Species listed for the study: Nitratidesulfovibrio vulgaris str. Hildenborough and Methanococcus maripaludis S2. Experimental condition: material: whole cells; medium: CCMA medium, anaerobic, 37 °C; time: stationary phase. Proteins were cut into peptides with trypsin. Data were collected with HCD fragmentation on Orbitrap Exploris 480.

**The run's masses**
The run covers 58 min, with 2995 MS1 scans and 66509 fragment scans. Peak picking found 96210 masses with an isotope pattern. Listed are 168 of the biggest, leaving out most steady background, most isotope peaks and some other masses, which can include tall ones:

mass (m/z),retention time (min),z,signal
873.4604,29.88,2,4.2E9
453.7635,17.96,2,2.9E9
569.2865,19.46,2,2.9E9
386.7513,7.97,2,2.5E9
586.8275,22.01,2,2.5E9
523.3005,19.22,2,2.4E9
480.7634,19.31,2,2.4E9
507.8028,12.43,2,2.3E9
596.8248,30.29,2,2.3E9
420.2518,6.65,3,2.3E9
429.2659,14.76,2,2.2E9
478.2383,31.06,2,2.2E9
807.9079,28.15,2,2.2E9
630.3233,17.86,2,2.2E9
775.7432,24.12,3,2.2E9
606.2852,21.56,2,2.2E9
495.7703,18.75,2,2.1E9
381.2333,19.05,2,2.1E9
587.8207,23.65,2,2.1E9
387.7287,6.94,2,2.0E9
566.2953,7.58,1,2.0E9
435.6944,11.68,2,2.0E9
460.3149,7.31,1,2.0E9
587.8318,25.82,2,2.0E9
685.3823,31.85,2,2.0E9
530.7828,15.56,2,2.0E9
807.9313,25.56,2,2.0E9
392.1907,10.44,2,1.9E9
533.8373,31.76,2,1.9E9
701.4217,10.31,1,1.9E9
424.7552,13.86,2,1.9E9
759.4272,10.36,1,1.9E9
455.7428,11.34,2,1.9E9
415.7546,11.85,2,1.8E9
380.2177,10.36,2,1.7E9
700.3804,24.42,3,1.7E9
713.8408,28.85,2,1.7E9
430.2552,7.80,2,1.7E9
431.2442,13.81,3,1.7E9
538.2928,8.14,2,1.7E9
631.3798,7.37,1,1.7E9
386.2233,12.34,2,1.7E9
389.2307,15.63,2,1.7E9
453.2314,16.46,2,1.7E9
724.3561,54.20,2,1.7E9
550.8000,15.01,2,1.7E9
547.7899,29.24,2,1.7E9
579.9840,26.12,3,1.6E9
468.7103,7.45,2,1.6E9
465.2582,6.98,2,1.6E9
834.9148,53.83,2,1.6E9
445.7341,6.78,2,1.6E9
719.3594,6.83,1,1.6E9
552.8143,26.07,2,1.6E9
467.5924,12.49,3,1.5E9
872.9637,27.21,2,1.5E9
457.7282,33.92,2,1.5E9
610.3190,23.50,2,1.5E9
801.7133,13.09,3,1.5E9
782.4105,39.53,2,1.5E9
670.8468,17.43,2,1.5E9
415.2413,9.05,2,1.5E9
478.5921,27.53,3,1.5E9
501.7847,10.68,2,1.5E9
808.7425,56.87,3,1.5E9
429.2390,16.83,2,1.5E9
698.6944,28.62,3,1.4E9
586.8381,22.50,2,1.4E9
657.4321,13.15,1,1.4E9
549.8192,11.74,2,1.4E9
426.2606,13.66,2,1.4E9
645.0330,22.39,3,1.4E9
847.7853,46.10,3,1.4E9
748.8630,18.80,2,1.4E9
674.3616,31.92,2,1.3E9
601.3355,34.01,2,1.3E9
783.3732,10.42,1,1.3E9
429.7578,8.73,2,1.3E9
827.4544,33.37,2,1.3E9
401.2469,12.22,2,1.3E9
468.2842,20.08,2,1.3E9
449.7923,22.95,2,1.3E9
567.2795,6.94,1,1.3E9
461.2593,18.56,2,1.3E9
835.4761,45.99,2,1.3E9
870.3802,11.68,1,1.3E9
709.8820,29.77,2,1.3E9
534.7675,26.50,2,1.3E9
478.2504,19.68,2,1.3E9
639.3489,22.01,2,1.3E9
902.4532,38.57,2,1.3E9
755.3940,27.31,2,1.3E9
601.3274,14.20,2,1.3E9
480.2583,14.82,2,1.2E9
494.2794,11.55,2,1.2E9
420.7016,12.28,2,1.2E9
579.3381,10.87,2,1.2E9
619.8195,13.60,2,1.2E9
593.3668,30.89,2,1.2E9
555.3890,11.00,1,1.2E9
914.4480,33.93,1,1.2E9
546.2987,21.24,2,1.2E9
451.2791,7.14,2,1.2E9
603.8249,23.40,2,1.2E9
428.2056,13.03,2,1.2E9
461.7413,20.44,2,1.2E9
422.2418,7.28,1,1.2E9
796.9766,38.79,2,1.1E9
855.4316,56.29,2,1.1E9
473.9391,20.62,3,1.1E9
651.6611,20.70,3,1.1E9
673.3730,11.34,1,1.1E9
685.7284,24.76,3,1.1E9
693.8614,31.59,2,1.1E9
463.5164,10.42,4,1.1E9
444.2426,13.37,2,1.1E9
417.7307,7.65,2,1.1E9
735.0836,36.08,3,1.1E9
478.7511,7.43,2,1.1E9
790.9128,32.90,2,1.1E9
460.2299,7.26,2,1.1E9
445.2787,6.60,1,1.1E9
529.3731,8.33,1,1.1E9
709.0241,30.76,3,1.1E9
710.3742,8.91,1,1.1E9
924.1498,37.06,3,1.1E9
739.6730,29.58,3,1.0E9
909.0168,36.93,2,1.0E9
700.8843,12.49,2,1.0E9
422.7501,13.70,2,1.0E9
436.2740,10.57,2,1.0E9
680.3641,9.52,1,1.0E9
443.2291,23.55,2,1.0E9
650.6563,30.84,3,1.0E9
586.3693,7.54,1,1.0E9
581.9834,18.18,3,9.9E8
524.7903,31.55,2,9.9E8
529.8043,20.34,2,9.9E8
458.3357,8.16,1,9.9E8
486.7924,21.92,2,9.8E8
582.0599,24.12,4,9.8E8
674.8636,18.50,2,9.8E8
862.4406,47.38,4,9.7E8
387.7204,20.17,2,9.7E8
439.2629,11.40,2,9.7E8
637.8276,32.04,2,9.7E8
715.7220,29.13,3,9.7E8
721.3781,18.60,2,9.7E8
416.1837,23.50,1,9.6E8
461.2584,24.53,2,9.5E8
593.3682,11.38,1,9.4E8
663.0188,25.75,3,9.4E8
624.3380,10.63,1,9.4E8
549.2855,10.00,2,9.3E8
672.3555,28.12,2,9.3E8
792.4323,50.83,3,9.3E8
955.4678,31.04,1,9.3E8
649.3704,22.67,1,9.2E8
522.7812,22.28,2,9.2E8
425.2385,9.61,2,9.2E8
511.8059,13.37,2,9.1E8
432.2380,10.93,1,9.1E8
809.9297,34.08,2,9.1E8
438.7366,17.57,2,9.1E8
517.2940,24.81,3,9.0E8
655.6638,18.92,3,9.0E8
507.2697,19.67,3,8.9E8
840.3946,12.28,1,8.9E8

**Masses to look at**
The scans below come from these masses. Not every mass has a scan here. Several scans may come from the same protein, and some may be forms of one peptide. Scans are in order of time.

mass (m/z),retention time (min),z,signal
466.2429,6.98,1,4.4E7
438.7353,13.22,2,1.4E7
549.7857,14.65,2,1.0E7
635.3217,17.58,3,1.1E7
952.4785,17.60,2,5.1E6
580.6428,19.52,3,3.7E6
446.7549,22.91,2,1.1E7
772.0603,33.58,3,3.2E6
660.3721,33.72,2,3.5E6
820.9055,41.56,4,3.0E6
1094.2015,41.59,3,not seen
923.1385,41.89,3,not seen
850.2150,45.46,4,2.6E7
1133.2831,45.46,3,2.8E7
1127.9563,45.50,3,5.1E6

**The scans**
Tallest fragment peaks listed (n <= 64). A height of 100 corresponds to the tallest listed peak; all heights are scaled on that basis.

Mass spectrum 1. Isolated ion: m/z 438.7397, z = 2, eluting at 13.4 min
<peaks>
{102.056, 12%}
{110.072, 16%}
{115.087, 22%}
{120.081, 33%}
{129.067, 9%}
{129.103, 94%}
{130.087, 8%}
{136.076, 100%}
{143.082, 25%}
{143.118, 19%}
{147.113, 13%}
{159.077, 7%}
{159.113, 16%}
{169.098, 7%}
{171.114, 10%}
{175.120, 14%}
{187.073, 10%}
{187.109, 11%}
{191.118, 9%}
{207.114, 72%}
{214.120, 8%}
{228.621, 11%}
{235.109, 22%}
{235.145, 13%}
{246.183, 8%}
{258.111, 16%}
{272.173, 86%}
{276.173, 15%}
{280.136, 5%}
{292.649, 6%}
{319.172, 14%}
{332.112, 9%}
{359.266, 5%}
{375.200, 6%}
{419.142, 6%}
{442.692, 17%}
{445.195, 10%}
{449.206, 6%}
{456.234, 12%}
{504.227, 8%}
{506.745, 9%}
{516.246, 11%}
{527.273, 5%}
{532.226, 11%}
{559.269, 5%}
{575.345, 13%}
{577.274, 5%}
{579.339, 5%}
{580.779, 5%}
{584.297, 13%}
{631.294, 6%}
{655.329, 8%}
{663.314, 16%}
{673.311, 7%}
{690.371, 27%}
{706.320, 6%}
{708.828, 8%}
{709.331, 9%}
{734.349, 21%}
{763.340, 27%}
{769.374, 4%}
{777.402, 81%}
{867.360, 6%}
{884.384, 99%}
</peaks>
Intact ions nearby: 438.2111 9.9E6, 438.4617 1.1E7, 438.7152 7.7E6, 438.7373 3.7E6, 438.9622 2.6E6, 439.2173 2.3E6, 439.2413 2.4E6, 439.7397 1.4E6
Peptide matches:
1. VSDTDLVK: almost certain, 99%
Protein: Rhodopsin-like GPCR superfamily:Beta-lactamase-like (MMP0431, Q6M041, Methanococcus maripaludis)
Interpreted peaks: 147.113 (y1), 246.183 (y2), 359.266 (y3), 575.345 (y5), 690.371 (y6), 777.402 (y7), 187.109 (b2), 631.294 (b6), 129.103 (y1-H2O), 130.087 (y1-NH3), 169.098 (b2-H2O), 159.113 (a2)

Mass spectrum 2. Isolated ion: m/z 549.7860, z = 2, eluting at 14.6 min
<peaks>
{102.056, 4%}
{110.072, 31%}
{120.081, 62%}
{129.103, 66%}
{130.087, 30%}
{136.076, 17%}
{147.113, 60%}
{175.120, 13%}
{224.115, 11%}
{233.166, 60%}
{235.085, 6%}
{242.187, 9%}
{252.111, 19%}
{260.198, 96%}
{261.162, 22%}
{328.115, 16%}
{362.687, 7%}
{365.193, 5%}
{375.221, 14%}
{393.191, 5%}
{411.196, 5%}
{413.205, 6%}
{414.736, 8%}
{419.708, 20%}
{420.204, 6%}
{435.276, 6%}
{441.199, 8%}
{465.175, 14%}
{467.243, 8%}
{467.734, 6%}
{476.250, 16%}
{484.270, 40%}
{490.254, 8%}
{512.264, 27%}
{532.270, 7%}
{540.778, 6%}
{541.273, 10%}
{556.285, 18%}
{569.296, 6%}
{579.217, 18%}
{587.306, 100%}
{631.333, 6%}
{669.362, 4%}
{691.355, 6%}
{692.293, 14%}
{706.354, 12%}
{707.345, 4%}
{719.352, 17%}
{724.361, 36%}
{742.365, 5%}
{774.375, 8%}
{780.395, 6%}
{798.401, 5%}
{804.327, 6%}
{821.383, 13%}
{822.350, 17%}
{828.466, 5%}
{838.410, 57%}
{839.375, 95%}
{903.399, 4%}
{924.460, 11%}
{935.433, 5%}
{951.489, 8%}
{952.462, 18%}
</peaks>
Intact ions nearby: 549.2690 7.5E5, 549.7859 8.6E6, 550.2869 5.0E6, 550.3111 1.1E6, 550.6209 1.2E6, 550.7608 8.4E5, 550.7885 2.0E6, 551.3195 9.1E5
Peptide matches:
1. FLNHPDDLK: almost certain, 99%
Protein: Rhodopsin-like GPCR superfamily:Beta-lactamase-like (MMP0431, Q6M041, Methanococcus maripaludis)
Interpreted peaks: 147.113 (y1), 260.198 (y2), 375.221 (y3), 490.254 (y4), 587.306 (y5), 724.361 (y6), 362.687 (y6++), 838.410 (y7), 419.708 (y7++), 951.489 (y8), 476.250 (y8++), 261.162 (b2), 512.264 (b4), 839.375 (b7), 952.462 (b8), 129.103 (y1-H2O), 130.087 (y1-NH3), 242.187 (y2-H2O), 569.296 (y5-H2O), 706.354 (y6-H2O), 707.345 (y6-NH3), 821.383 (y7-NH3), 411.196 (y7-NH3++), 467.243 (y8-H2O++), 822.350 (b7-NH3), 935.433 (b8-NH3), 233.166 (a2), 484.270 (a4), 924.460 (a8), 540.778 (prec-H2O++), 541.273 (prec-NH3++), 224.115 (int. NH-CO), 252.111 (int. NH), 328.115 (int. PDD), 365.193 (int. LNH), 441.199 (int. PDDL), 465.175 (int. HPDD), 110.072 (imm H), 120.081 (imm F)

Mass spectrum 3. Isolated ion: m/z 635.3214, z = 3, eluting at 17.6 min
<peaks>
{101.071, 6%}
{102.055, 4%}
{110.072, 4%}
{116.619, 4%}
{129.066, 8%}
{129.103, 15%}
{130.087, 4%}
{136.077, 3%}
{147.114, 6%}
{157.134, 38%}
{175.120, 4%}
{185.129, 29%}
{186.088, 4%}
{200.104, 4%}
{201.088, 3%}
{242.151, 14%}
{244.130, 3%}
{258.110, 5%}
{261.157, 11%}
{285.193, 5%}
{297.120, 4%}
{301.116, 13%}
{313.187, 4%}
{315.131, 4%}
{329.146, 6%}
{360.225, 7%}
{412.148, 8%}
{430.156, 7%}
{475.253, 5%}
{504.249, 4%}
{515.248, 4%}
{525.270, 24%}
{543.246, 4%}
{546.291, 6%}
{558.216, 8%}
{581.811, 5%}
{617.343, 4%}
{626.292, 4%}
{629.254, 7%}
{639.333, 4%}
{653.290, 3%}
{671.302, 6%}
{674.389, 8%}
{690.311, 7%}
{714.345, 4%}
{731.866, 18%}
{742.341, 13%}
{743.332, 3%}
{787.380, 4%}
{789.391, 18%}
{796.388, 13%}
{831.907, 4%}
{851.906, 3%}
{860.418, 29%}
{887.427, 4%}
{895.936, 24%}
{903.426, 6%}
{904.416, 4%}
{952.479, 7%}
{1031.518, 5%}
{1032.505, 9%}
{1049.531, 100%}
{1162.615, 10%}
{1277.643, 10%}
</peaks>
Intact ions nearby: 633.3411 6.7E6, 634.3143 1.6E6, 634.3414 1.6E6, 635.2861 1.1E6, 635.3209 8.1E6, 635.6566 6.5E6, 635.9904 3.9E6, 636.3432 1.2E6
Peptide matches:
1. IAGAEGQDIPYDKADVNK: almost certain, 99%
Protein: Rhodopsin-like GPCR superfamily:Beta-lactamase-like (MMP0431, Q6M041, Methanococcus maripaludis)
Interpreted peaks: 147.114 (y1), 261.157 (y2), 360.225 (y3), 475.253 (y4), 546.291 (y5), 674.389 (y6), 1049.531 (y9), 525.270 (y9++), 1162.615 (y10), 581.811 (y10++), 1277.643 (y11), 731.866 (y13++), 796.388 (y14++), 831.907 (y15++), 860.418 (y16++), 895.936 (y17++), 185.129 (b2), 242.151 (b3), 313.187 (b4), 742.341 (b8), 952.479 (b10), 129.103 (y1-H2O), 130.087 (y1-NH3), 244.130 (y2-NH3), 1031.518 (y9-H2O), 1032.505 (y9-NH3), 787.380 (y14-H2O++), 851.906 (y16-NH3++), 887.427 (y17-NH3++), 157.134 (a2), 285.193 (a4), 714.345 (a8), 129.066 (int. AG), 186.088 (int. GQ), 200.104 (int. AGA), 201.088 (int. AE), 258.110 (int. GAE), 297.120 (int. EGQ-H2O), 301.116 (int. GQD), 315.131 (int. EGQ), 329.146 (int. DVN), 430.156 (int. EGQD), 504.249 (int. PYDK), 690.311 (int. PYDKAD), 101.071 (imm Q), 102.055 (imm E), 136.077 (imm Y)

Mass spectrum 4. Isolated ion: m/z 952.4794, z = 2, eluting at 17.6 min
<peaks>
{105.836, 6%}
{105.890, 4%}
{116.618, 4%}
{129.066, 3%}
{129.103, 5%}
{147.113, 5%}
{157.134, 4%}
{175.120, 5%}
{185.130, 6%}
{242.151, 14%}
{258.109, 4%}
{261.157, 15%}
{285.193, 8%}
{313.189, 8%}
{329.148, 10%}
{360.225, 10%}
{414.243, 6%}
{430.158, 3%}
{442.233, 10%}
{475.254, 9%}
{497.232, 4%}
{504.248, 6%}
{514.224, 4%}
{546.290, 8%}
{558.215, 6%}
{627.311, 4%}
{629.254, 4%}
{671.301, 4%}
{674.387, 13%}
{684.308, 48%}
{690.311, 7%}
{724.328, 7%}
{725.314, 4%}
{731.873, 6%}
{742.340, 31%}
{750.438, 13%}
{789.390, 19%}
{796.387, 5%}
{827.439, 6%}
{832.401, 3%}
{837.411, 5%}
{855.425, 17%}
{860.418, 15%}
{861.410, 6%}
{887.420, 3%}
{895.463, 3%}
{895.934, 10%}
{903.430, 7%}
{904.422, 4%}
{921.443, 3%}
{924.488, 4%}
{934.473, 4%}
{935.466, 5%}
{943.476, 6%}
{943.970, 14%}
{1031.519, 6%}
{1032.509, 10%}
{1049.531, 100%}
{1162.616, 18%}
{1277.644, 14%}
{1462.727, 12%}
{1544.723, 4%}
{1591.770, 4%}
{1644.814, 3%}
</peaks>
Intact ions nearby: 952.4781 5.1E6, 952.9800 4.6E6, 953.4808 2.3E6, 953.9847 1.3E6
The same neutral mass as scan 3, at another charge and at about the same time. Recurring here: scan 3's y6, y9, y10, y11, y13++, y14++, y16++ and y17++.
Peptide matches:
1. IAGAEGQDIPYDKADVNK: almost certain, 99%
Protein: Rhodopsin-like GPCR superfamily:Beta-lactamase-like (MMP0431, Q6M041, Methanococcus maripaludis)
Interpreted peaks: 147.113 (y1), 261.157 (y2), 360.225 (y3), 475.254 (y4), 546.290 (y5), 674.387 (y6), 1049.531 (y9), 1162.616 (y10), 1277.644 (y11), 1462.727 (y13), 731.873 (y13++), 1591.770 (y14), 796.387 (y14++), 860.418 (y16++), 895.934 (y17++), 185.130 (b2), 242.151 (b3), 313.189 (b4), 442.233 (b5), 627.311 (b7), 742.340 (b8), 855.425 (b9), 1544.723 (b15), 129.103 (y1-H2O), 1031.519 (y9-H2O), 1032.509 (y9-NH3), 887.420 (y17-NH3++), 724.328 (b8-H2O), 725.314 (b8-NH3), 837.411 (b9-H2O), 934.473 (b10-H2O), 157.134 (a2), 285.193 (a4), 943.476 (prec-H2O++), 943.970 (prec-NH3++), 129.066 (int. AG), 258.109 (int. GAE), 329.148 (int. DVN), 430.158 (int. EGQD), 504.248 (int. PYDK), 690.311 (int. PYDKAD)

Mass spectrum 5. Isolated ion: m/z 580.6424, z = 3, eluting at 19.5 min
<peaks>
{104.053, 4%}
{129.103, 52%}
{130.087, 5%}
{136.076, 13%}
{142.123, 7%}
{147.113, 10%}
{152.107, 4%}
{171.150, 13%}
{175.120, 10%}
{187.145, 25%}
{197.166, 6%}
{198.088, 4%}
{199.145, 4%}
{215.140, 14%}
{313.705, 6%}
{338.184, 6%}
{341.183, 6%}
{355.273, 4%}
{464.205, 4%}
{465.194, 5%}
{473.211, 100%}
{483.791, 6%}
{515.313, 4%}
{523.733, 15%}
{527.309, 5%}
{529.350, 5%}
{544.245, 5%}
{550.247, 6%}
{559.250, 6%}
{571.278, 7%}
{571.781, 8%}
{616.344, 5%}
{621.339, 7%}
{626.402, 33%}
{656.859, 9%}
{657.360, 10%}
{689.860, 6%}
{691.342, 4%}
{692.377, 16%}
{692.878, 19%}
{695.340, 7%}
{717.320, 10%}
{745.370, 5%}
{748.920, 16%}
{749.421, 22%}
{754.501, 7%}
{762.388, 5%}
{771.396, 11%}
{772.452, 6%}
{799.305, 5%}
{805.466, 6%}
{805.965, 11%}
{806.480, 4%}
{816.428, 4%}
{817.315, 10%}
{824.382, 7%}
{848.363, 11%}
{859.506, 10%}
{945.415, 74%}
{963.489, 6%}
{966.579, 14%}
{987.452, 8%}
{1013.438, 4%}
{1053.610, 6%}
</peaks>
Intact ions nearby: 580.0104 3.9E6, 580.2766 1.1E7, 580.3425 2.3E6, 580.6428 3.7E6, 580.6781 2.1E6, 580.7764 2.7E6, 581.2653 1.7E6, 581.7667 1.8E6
Peptide matches:
1. VVYTGDTKVSDTDLVK: about even, 60%
Protein: Rhodopsin-like GPCR superfamily:Beta-lactamase-like (MMP0431, Q6M041, Methanococcus maripaludis), if the peptide is right
Interpreted peaks: 147.113 (y1), 689.860 (y13++), 771.396 (y14++), 199.145 (b2), 129.103 (y1-H2O), 130.087 (y1-NH3), 762.388 (y14-H2O++), 171.150 (a2), 136.076 (imm Y)
Likely co-fragmented peptide: KLIAAGMSPDKPAALVR (3+), giving 175.120 (y1), 355.273 (b3), 626.402 (y6), 966.579 (y9), 1053.610 (y10)

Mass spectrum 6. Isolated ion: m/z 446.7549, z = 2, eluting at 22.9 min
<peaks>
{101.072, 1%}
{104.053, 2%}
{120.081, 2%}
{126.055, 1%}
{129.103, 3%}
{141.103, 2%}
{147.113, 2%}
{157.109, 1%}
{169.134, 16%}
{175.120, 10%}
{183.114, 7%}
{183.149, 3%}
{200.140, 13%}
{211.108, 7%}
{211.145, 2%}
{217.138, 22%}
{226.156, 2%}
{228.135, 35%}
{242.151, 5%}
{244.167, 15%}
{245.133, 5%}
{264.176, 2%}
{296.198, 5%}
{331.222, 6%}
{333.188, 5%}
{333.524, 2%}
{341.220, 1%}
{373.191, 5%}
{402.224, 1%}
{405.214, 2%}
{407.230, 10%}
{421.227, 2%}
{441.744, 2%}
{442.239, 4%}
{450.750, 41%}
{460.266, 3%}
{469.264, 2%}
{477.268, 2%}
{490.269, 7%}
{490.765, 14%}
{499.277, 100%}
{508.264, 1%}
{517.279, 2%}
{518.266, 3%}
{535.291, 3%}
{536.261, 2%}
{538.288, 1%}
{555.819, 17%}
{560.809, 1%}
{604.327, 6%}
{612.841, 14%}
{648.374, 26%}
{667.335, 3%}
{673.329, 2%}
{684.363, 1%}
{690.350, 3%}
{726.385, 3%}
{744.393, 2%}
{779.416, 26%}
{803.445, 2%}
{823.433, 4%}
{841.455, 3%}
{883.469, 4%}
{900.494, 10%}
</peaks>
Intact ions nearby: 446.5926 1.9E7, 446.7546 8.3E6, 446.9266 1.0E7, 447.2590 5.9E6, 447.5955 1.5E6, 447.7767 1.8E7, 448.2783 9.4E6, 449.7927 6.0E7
Peptide matches:
1. IMLQYPK: almost certain, 99%
Protein: Rhodopsin-like GPCR superfamily:Beta-lactamase-like (MMP0431, Q6M041, Methanococcus maripaludis)
Interpreted peaks: 147.113 (y1), 244.167 (y2), 407.230 (y3), 535.291 (y4), 648.374 (y5), 779.416 (y6), 245.133 (b2), 129.103 (y1-H2O), 226.156 (y2-H2O), 517.279 (y4-H2O), 518.266 (y4-NH3), 217.138 (a2), 373.191 (int. MLQ), 405.214 (int. LQY), 101.072 (imm Q), 104.053 (imm M)
Likely co-fragmented peptide: INIPPLTEERR (3+), giving 175.120 (y1), 228.135 (b2), 331.222 (y2), 341.220 (b3), 460.266 (y3), 803.445 (y6), 900.494 (y7)

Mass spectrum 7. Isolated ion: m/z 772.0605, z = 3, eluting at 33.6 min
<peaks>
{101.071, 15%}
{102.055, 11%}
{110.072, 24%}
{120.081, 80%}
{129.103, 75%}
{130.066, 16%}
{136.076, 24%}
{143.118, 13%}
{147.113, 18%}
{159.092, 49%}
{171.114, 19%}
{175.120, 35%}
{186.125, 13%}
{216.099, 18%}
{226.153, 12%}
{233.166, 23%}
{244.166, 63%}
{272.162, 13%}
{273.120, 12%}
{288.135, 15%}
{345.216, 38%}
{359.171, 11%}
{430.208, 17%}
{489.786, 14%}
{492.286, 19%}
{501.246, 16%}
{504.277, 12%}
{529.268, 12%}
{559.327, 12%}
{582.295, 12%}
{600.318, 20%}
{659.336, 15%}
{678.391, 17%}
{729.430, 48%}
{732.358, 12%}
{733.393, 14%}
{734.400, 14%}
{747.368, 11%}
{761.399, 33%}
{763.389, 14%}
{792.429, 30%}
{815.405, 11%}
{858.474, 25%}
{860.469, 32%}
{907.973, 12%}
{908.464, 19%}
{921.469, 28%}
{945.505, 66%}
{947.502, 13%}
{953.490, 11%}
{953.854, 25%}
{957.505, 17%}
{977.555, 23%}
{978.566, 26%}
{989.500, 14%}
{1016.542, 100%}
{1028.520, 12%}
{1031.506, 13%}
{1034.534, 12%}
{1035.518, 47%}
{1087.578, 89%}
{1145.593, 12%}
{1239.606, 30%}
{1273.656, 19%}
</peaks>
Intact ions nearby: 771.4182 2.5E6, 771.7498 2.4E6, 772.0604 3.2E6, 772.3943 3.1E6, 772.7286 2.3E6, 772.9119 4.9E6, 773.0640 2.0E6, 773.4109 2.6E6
Peptide matches:
1. IFKDWAVSQGFNENSVFTPK: almost certain, 99%
Protein: Rhodopsin-like GPCR superfamily:Beta-lactamase-like (MMP0431, Q6M041, Methanococcus maripaludis)
Interpreted peaks: 147.113 (y1), 244.166 (y2), 345.216 (y3), 492.286 (y4), 678.391 (y6), 792.429 (y7), 921.469 (y8), 1035.518 (y9), 1239.606 (y11), 504.277 (b4), 761.399 (b6), 860.469 (b7), 947.502 (b8), 129.103 (y1-H2O), 226.153 (y2-H2O), 186.125 (b3-H2O++), 233.166 (a2), 273.120 (int. SQG), 430.208 (int. KDW), 501.246 (int. KDWA), 101.071 (imm Q), 102.055 (imm E), 120.081 (imm F), 159.092 (imm W)
Likely co-fragmented peptide: VATWAASEGIDVLGR (2+), giving 171.114 (b2), 175.120 (y1), 272.162 (b3), 600.318 (b6), 729.430 (y7), 858.474 (y8), 945.505 (y9), 1016.542 (y10), 1087.578 (y11), 1273.656 (y12)

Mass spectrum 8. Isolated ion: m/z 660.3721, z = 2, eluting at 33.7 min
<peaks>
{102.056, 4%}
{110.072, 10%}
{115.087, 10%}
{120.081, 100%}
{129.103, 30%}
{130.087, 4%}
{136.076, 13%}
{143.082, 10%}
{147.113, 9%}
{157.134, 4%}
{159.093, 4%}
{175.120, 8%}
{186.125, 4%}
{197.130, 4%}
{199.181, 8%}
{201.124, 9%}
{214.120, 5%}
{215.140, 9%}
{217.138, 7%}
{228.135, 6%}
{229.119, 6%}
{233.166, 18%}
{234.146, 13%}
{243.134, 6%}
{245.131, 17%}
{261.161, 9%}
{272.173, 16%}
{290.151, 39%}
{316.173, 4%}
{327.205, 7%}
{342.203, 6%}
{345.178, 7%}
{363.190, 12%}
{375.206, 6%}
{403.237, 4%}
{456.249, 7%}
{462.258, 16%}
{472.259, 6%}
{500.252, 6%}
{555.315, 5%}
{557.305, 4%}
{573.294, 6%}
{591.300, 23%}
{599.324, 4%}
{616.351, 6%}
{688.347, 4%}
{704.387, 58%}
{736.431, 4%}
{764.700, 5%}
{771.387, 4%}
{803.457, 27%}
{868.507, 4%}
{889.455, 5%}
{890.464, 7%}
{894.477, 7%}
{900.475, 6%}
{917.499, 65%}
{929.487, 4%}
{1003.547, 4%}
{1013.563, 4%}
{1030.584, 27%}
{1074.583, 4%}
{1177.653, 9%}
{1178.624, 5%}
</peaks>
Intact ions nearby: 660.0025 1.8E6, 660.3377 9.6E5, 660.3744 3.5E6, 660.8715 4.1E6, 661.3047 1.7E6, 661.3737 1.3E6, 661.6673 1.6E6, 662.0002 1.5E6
Peptide matches:
1. AAFLNVIEVESK: almost certain, 99%
Protein: Rhodopsin-like GPCR superfamily:Beta-lactamase-like (MMP0431, Q6M041, Methanococcus maripaludis)
Interpreted peaks: 147.113 (y1), 234.146 (y2), 363.190 (y3), 462.258 (y4), 591.300 (y5), 704.387 (y6), 803.457 (y7), 917.499 (y8), 1030.584 (y9), 1177.653 (y10), 143.082 (b2), 290.151 (b3), 403.237 (b4), 616.351 (b6), 129.103 (y1-H2O), 130.087 (y1-NH3), 345.178 (y3-H2O), 573.294 (y5-H2O), 900.475 (y8-NH3), 1013.563 (y9-NH3), 500.252 (b5-NH3), 599.324 (b6-NH3), 115.087 (a2), 186.125 (int. NV-CO), 201.124 (int. EV-CO), 214.120 (int. NV), 215.140 (int. IE-CO), 228.135 (int. LN), 229.119 (int. EV), 233.166 (int. FL-CO), 243.134 (int. IE), 261.161 (int. FL), 327.205 (int. LNV), 342.203 (int. VIE), 375.206 (int. FLN), 456.249 (int. NVIE), 102.056 (imm E), 120.081 (imm F)

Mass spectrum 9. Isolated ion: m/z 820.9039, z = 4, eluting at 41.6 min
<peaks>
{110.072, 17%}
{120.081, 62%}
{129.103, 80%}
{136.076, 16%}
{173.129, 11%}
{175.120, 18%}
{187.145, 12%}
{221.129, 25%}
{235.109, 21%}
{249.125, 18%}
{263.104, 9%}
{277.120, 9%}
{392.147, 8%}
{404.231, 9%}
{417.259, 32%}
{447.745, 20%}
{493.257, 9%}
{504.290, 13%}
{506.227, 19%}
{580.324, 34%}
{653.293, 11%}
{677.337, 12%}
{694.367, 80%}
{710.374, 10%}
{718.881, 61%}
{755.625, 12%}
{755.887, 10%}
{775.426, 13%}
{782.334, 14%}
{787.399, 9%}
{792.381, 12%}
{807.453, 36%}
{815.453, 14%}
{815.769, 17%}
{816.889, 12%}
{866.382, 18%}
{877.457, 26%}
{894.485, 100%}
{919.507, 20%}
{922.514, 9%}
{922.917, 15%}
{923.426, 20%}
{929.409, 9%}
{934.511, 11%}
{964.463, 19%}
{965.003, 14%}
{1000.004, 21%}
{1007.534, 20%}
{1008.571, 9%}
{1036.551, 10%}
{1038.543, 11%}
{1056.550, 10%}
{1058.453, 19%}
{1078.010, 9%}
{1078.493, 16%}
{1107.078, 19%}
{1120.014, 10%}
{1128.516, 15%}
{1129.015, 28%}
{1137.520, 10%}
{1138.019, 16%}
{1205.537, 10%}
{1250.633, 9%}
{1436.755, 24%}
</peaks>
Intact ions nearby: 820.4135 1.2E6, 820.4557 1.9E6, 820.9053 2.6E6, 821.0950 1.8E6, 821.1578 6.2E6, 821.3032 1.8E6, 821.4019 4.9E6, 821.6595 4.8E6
Peptide matches:
1. DFKDFEFEFFNAGHIPGSSTISLNYGGKR: almost certain, 99%
Protein: Rhodopsin-like GPCR superfamily:Beta-lactamase-like (MMP0431, Q6M041, Methanococcus maripaludis)
Interpreted peaks: 175.120 (y1), 417.259 (y4), 580.324 (y5), 694.367 (y6), 807.453 (y7), 404.231 (y7++), 894.485 (y8), 447.745 (y8++), 504.290 (y9++), 1436.755 (y14), 718.881 (y14++), 775.426 (y15++), 965.003 (y19++), 1038.543 (y20++), 263.104 (b2), 506.227 (b4), 653.293 (b5), 782.334 (b6), 929.409 (b7), 1058.453 (b8), 866.382 (b14++), 922.917 (b15++), 1137.520 (b20++), 677.337 (y6-NH3), 877.457 (y8-NH3), 710.374 (y14-NH3++), 1128.516 (b20-H2O++), 1129.015 (b20-NH3++), 235.109 (a2), 249.125 (int. FE-CO), 277.120 (int. FE), 392.147 (int. DFE), 110.072 (imm H), 120.081 (imm F), 136.076 (imm Y), 923.426 (b15++ M+1), 1138.019 (b20++ M+1)

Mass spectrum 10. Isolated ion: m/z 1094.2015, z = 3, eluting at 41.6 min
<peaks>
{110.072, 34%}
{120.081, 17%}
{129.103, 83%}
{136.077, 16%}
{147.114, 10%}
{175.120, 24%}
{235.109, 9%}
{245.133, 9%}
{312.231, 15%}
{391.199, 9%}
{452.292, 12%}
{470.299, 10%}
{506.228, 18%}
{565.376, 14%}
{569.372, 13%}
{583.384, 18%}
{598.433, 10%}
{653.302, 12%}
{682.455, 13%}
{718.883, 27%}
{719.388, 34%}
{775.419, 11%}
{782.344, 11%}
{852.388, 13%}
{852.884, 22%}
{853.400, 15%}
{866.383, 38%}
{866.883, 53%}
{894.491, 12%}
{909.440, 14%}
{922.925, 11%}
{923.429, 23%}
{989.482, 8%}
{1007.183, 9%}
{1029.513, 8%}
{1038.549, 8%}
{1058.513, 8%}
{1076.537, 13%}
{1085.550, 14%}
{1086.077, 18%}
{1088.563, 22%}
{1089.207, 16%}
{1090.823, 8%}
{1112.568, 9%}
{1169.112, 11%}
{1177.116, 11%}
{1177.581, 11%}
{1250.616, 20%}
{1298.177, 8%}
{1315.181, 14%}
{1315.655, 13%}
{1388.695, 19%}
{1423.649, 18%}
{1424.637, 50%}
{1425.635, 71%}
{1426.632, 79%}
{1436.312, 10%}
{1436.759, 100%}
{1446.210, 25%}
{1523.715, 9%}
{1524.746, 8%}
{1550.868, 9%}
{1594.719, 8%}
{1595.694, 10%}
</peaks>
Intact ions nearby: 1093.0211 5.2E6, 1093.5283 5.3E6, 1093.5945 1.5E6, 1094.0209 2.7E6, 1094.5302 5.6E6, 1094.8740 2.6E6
Same neutral mass as scan 9, at another charge and at about the same time. Shared peaks include that scan's b14++, b15++, y1, y8, y14, y14++, y15++ and y20++.
Peptide matches:
1. DFKDFEFEFFNAGHIPGSSTISLNYGGKR: highly likely, 90%
Protein: Rhodopsin-like GPCR superfamily:Beta-lactamase-like (MMP0431, Q6M041, Methanococcus maripaludis)
Interpreted peaks: 175.120 (y1), 894.491 (y8), 1436.759 (y14), 718.883 (y14++), 775.419 (y15++), 1038.549 (y20++), 391.199 (b3), 506.228 (b4), 653.302 (b5), 782.344 (b6), 1594.719 (b13), 866.383 (b14++), 922.925 (b15++), 1423.649 (b25-H2O++), 235.109 (a2), 110.072 (imm H), 120.081 (imm F), 136.077 (imm Y), 719.388 (y14++ M+1), 866.883 (b14++ M+1), 923.429 (b15++ M+1)

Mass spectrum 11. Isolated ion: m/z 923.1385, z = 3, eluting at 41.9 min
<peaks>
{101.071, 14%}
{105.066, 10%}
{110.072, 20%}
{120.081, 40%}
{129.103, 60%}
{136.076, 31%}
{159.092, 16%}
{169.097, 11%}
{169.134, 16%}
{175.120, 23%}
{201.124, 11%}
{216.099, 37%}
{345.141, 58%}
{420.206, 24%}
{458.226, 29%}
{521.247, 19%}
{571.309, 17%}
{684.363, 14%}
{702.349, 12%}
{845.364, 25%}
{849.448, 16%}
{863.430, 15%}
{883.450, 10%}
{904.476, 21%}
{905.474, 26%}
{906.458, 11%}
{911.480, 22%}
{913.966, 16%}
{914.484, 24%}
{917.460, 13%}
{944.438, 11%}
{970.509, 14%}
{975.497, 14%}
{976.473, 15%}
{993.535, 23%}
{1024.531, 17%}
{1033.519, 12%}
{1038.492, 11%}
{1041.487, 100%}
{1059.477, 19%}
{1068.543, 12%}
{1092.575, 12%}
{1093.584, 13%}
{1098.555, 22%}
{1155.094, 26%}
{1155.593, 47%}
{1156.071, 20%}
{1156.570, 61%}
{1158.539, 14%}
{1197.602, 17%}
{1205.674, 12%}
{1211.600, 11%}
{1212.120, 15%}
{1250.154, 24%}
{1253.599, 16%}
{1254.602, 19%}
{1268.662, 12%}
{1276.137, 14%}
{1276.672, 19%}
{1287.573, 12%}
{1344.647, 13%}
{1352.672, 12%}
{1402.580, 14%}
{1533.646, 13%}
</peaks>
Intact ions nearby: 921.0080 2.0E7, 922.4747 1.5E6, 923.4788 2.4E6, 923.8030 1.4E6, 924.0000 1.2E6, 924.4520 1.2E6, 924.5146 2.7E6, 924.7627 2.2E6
Peptide matches:
1. SQEILMILNKHDFGVPVYFDGMGR isolated at M+1: highly likely, 95%
Protein: Rhodopsin-like GPCR superfamily:Beta-lactamase-like (MMP0431, Q6M041, Methanococcus maripaludis)
Interpreted peaks: 175.120 (y1), 420.206 (y4), 845.364 (y7), 944.438 (y8), 1041.487 (y9), 521.247 (y9++), 1344.647 (y12), 976.473 (y17++), 1098.555 (y19++), 1155.094 (y20++), 1276.137 (y22++), 216.099 (b2), 345.141 (b3), 458.226 (b4), 571.309 (b5), 702.349 (b6), 101.071 (imm Q), 110.072 (imm H), 120.081 (imm F), 136.076 (imm Y), 1155.593 (y20++ M+1)

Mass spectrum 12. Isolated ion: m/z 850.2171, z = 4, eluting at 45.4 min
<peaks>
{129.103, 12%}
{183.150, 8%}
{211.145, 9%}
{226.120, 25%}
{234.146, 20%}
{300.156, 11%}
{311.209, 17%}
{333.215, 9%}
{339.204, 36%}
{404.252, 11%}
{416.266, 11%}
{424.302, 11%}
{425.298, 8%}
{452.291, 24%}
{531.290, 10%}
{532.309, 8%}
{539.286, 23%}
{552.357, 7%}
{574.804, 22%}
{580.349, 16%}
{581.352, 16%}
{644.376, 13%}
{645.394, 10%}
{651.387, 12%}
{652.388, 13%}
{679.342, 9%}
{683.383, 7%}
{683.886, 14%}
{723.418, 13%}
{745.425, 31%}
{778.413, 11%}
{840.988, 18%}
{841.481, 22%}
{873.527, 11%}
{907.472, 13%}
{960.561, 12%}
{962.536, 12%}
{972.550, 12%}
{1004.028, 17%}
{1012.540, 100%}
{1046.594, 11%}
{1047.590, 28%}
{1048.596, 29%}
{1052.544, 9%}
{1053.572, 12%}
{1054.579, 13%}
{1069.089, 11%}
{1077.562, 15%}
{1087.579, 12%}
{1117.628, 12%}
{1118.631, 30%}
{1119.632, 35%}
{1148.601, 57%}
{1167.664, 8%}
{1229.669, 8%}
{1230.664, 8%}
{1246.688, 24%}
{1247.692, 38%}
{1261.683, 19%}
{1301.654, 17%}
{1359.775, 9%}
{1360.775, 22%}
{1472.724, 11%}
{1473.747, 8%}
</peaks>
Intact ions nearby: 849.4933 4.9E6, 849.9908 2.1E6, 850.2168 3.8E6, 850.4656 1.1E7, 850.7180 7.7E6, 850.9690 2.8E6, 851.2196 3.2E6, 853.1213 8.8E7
Peptide matches:
1. SEISFNLIMIILTVQTM[+15.9949]TEKM[+15.9949]KEIAARVR: about even, 60%
Protein: Cupin domain protein (MMJJ_15700, A0A2L1CC40, Methanococcus maripaludis), if the peptide is right
Interpreted peaks: 1012.540 (y17++), 1069.089 (y18++), 1247.692 (y21++), 1360.775 (y23++), 1148.601 (b10), 1261.683 (b11), 1004.028 (y17-NH3++)

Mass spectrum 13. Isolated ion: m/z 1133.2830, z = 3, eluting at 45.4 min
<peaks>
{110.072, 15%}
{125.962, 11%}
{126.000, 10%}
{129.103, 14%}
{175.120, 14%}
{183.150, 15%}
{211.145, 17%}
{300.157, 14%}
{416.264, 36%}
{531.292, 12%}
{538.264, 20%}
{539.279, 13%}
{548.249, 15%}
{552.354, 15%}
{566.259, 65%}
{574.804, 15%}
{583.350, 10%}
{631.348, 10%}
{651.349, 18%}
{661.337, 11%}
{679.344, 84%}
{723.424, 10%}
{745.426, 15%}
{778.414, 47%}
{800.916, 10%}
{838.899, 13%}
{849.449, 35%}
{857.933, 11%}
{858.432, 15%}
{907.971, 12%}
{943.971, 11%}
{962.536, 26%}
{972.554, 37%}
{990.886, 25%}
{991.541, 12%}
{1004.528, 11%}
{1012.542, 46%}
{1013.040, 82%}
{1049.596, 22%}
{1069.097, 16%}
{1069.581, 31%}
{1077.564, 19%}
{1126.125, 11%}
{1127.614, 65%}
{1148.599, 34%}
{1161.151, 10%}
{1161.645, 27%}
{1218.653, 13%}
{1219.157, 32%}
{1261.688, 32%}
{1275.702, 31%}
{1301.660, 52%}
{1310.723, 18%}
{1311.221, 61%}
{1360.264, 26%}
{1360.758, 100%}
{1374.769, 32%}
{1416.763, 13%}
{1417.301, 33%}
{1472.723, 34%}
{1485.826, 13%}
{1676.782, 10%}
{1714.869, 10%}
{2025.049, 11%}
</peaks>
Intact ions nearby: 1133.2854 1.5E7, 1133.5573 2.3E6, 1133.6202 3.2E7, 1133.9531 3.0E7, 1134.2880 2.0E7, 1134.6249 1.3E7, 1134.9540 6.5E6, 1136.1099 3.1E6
Peptide matches:
1. SEISFNLIMIILTVQTM[+15.9949]TEKM[+15.9949]KEIAARVR: about even, 60%
Protein: Cupin domain protein (MMJJ_15700, A0A2L1CC40, Methanococcus maripaludis), if the peptide is right
Interpreted peaks: 175.120 (y1), 1012.542 (y17++), 1069.097 (y18++), 1360.758 (y23++), 1148.599 (b10), 1261.688 (b11), 1374.769 (b12), 1127.614 (prec-NH3+++), 1013.040 (y17++ M+1)

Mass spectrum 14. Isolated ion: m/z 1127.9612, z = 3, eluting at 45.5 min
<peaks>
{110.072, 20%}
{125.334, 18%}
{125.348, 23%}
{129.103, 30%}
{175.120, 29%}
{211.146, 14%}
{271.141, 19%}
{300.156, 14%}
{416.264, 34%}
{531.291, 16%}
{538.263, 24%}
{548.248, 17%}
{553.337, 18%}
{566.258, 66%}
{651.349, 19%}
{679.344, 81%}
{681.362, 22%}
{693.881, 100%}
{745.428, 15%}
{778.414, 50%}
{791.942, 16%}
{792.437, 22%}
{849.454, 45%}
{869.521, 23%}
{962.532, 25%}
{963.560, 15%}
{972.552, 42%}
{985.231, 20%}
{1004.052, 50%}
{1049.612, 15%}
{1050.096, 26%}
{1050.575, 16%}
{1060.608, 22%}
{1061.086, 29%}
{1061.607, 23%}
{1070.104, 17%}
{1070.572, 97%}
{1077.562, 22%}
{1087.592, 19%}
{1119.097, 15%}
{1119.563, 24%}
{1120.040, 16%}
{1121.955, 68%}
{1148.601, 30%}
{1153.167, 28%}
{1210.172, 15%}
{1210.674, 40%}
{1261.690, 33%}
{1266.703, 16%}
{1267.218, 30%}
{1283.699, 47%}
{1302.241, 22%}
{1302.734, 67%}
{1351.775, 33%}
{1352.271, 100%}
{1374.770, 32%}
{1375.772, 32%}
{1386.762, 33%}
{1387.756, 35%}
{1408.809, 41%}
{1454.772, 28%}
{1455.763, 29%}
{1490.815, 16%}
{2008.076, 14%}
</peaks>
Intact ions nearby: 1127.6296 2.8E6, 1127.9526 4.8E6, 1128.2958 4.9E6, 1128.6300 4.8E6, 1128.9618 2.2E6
Peptide matches:
1. SEISFNLIMIILTVQTM[+15.9949]TEKMKEIAARVR: less likely, 30%
2. SEISFNLIMIILTVQTMTEKM[+15.9949]KEIAARVR: less likely, 30%
Protein: Cupin domain protein (MMJJ_15700, A0A2L1CC40, Methanococcus maripaludis), if the peptide is right
Interpreted peaks (first sequence): 175.120 (y1), 2008.076 (y17), 1061.086 (y18++), 1148.601 (b10), 1261.690 (b11), 1374.770 (b12), 1121.955 (prec-H2O+++), 1375.772 (b12 M+1)

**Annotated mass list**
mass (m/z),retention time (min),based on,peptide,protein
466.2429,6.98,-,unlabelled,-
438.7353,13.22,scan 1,VSDTDLVK,Rhodopsin-like GPCR superfamily:Beta-lactamase-like (Q6M041)
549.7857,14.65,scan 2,FLNHPDDLK,Rhodopsin-like GPCR superfamily:Beta-lactamase-like (Q6M041)
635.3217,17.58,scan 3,IAGAEGQDIPYDKADVNK,Rhodopsin-like GPCR superfamily:Beta-lactamase-like (Q6M041)
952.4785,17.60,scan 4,IAGAEGQDIPYDKADVNK,Rhodopsin-like GPCR superfamily:Beta-lactamase-like (Q6M041)
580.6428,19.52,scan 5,VVYTGDTKVSDTDLVK (uncertain),"Rhodopsin-like GPCR superfamily:Beta-lactamase-like (Q6M041), if the peptide is right"
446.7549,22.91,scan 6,IMLQYPK,Rhodopsin-like GPCR superfamily:Beta-lactamase-like (Q6M041)
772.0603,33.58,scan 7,IFKDWAVSQGFNENSVFTPK,Rhodopsin-like GPCR superfamily:Beta-lactamase-like (Q6M041)
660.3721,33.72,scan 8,AAFLNVIEVESK,Rhodopsin-like GPCR superfamily:Beta-lactamase-like (Q6M041)
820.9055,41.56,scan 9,DFKDFEFEFFNAGHIPGSSTISLNYGGKR,Rhodopsin-like GPCR superfamily:Beta-lactamase-like (Q6M041)
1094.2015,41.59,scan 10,DFKDFEFEFFNAGHIPGSSTISLNYGGKR,Rhodopsin-like GPCR superfamily:Beta-lactamase-like (Q6M041)
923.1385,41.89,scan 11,SQEILMILNKHDFGVPVYFDGMGR isolated at M+1,Rhodopsin-like GPCR superfamily:Beta-lactamase-like (Q6M041)
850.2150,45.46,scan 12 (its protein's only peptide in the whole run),SEISFNLIMIILTVQTM[+15.9949]TEKM[+15.9949]KEIAARVR (uncertain),"Cupin domain protein (A0A2L1CC40), if the peptide is right (rests on one peptide)"
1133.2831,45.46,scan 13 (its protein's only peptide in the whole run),SEISFNLIMIILTVQTM[+15.9949]TEKM[+15.9949]KEIAARVR (uncertain),"Cupin domain protein (A0A2L1CC40), if the peptide is right (rests on one peptide)"
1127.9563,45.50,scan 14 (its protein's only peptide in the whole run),SEISFNLIMIILTVQTM[+15.9949]TEKMKEIAARVR (only a guess),"Cupin domain protein (A0A2L1CC40), if the peptide is right (rests on one peptide)"

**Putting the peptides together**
- Scans 1, 2, 3, 4, 6, 7, 8, 9, 10 and 11: 8 peptides of Rhodopsin-like GPCR superfamily:Beta-lactamase-like (MMP0431, Q6M041, Methanococcus maripaludis). These scans cover residues 97-114, 129-157, 166-173, 232-255, 260-287 and 402-421 of its 433 residues. Scan 5 may belong here too.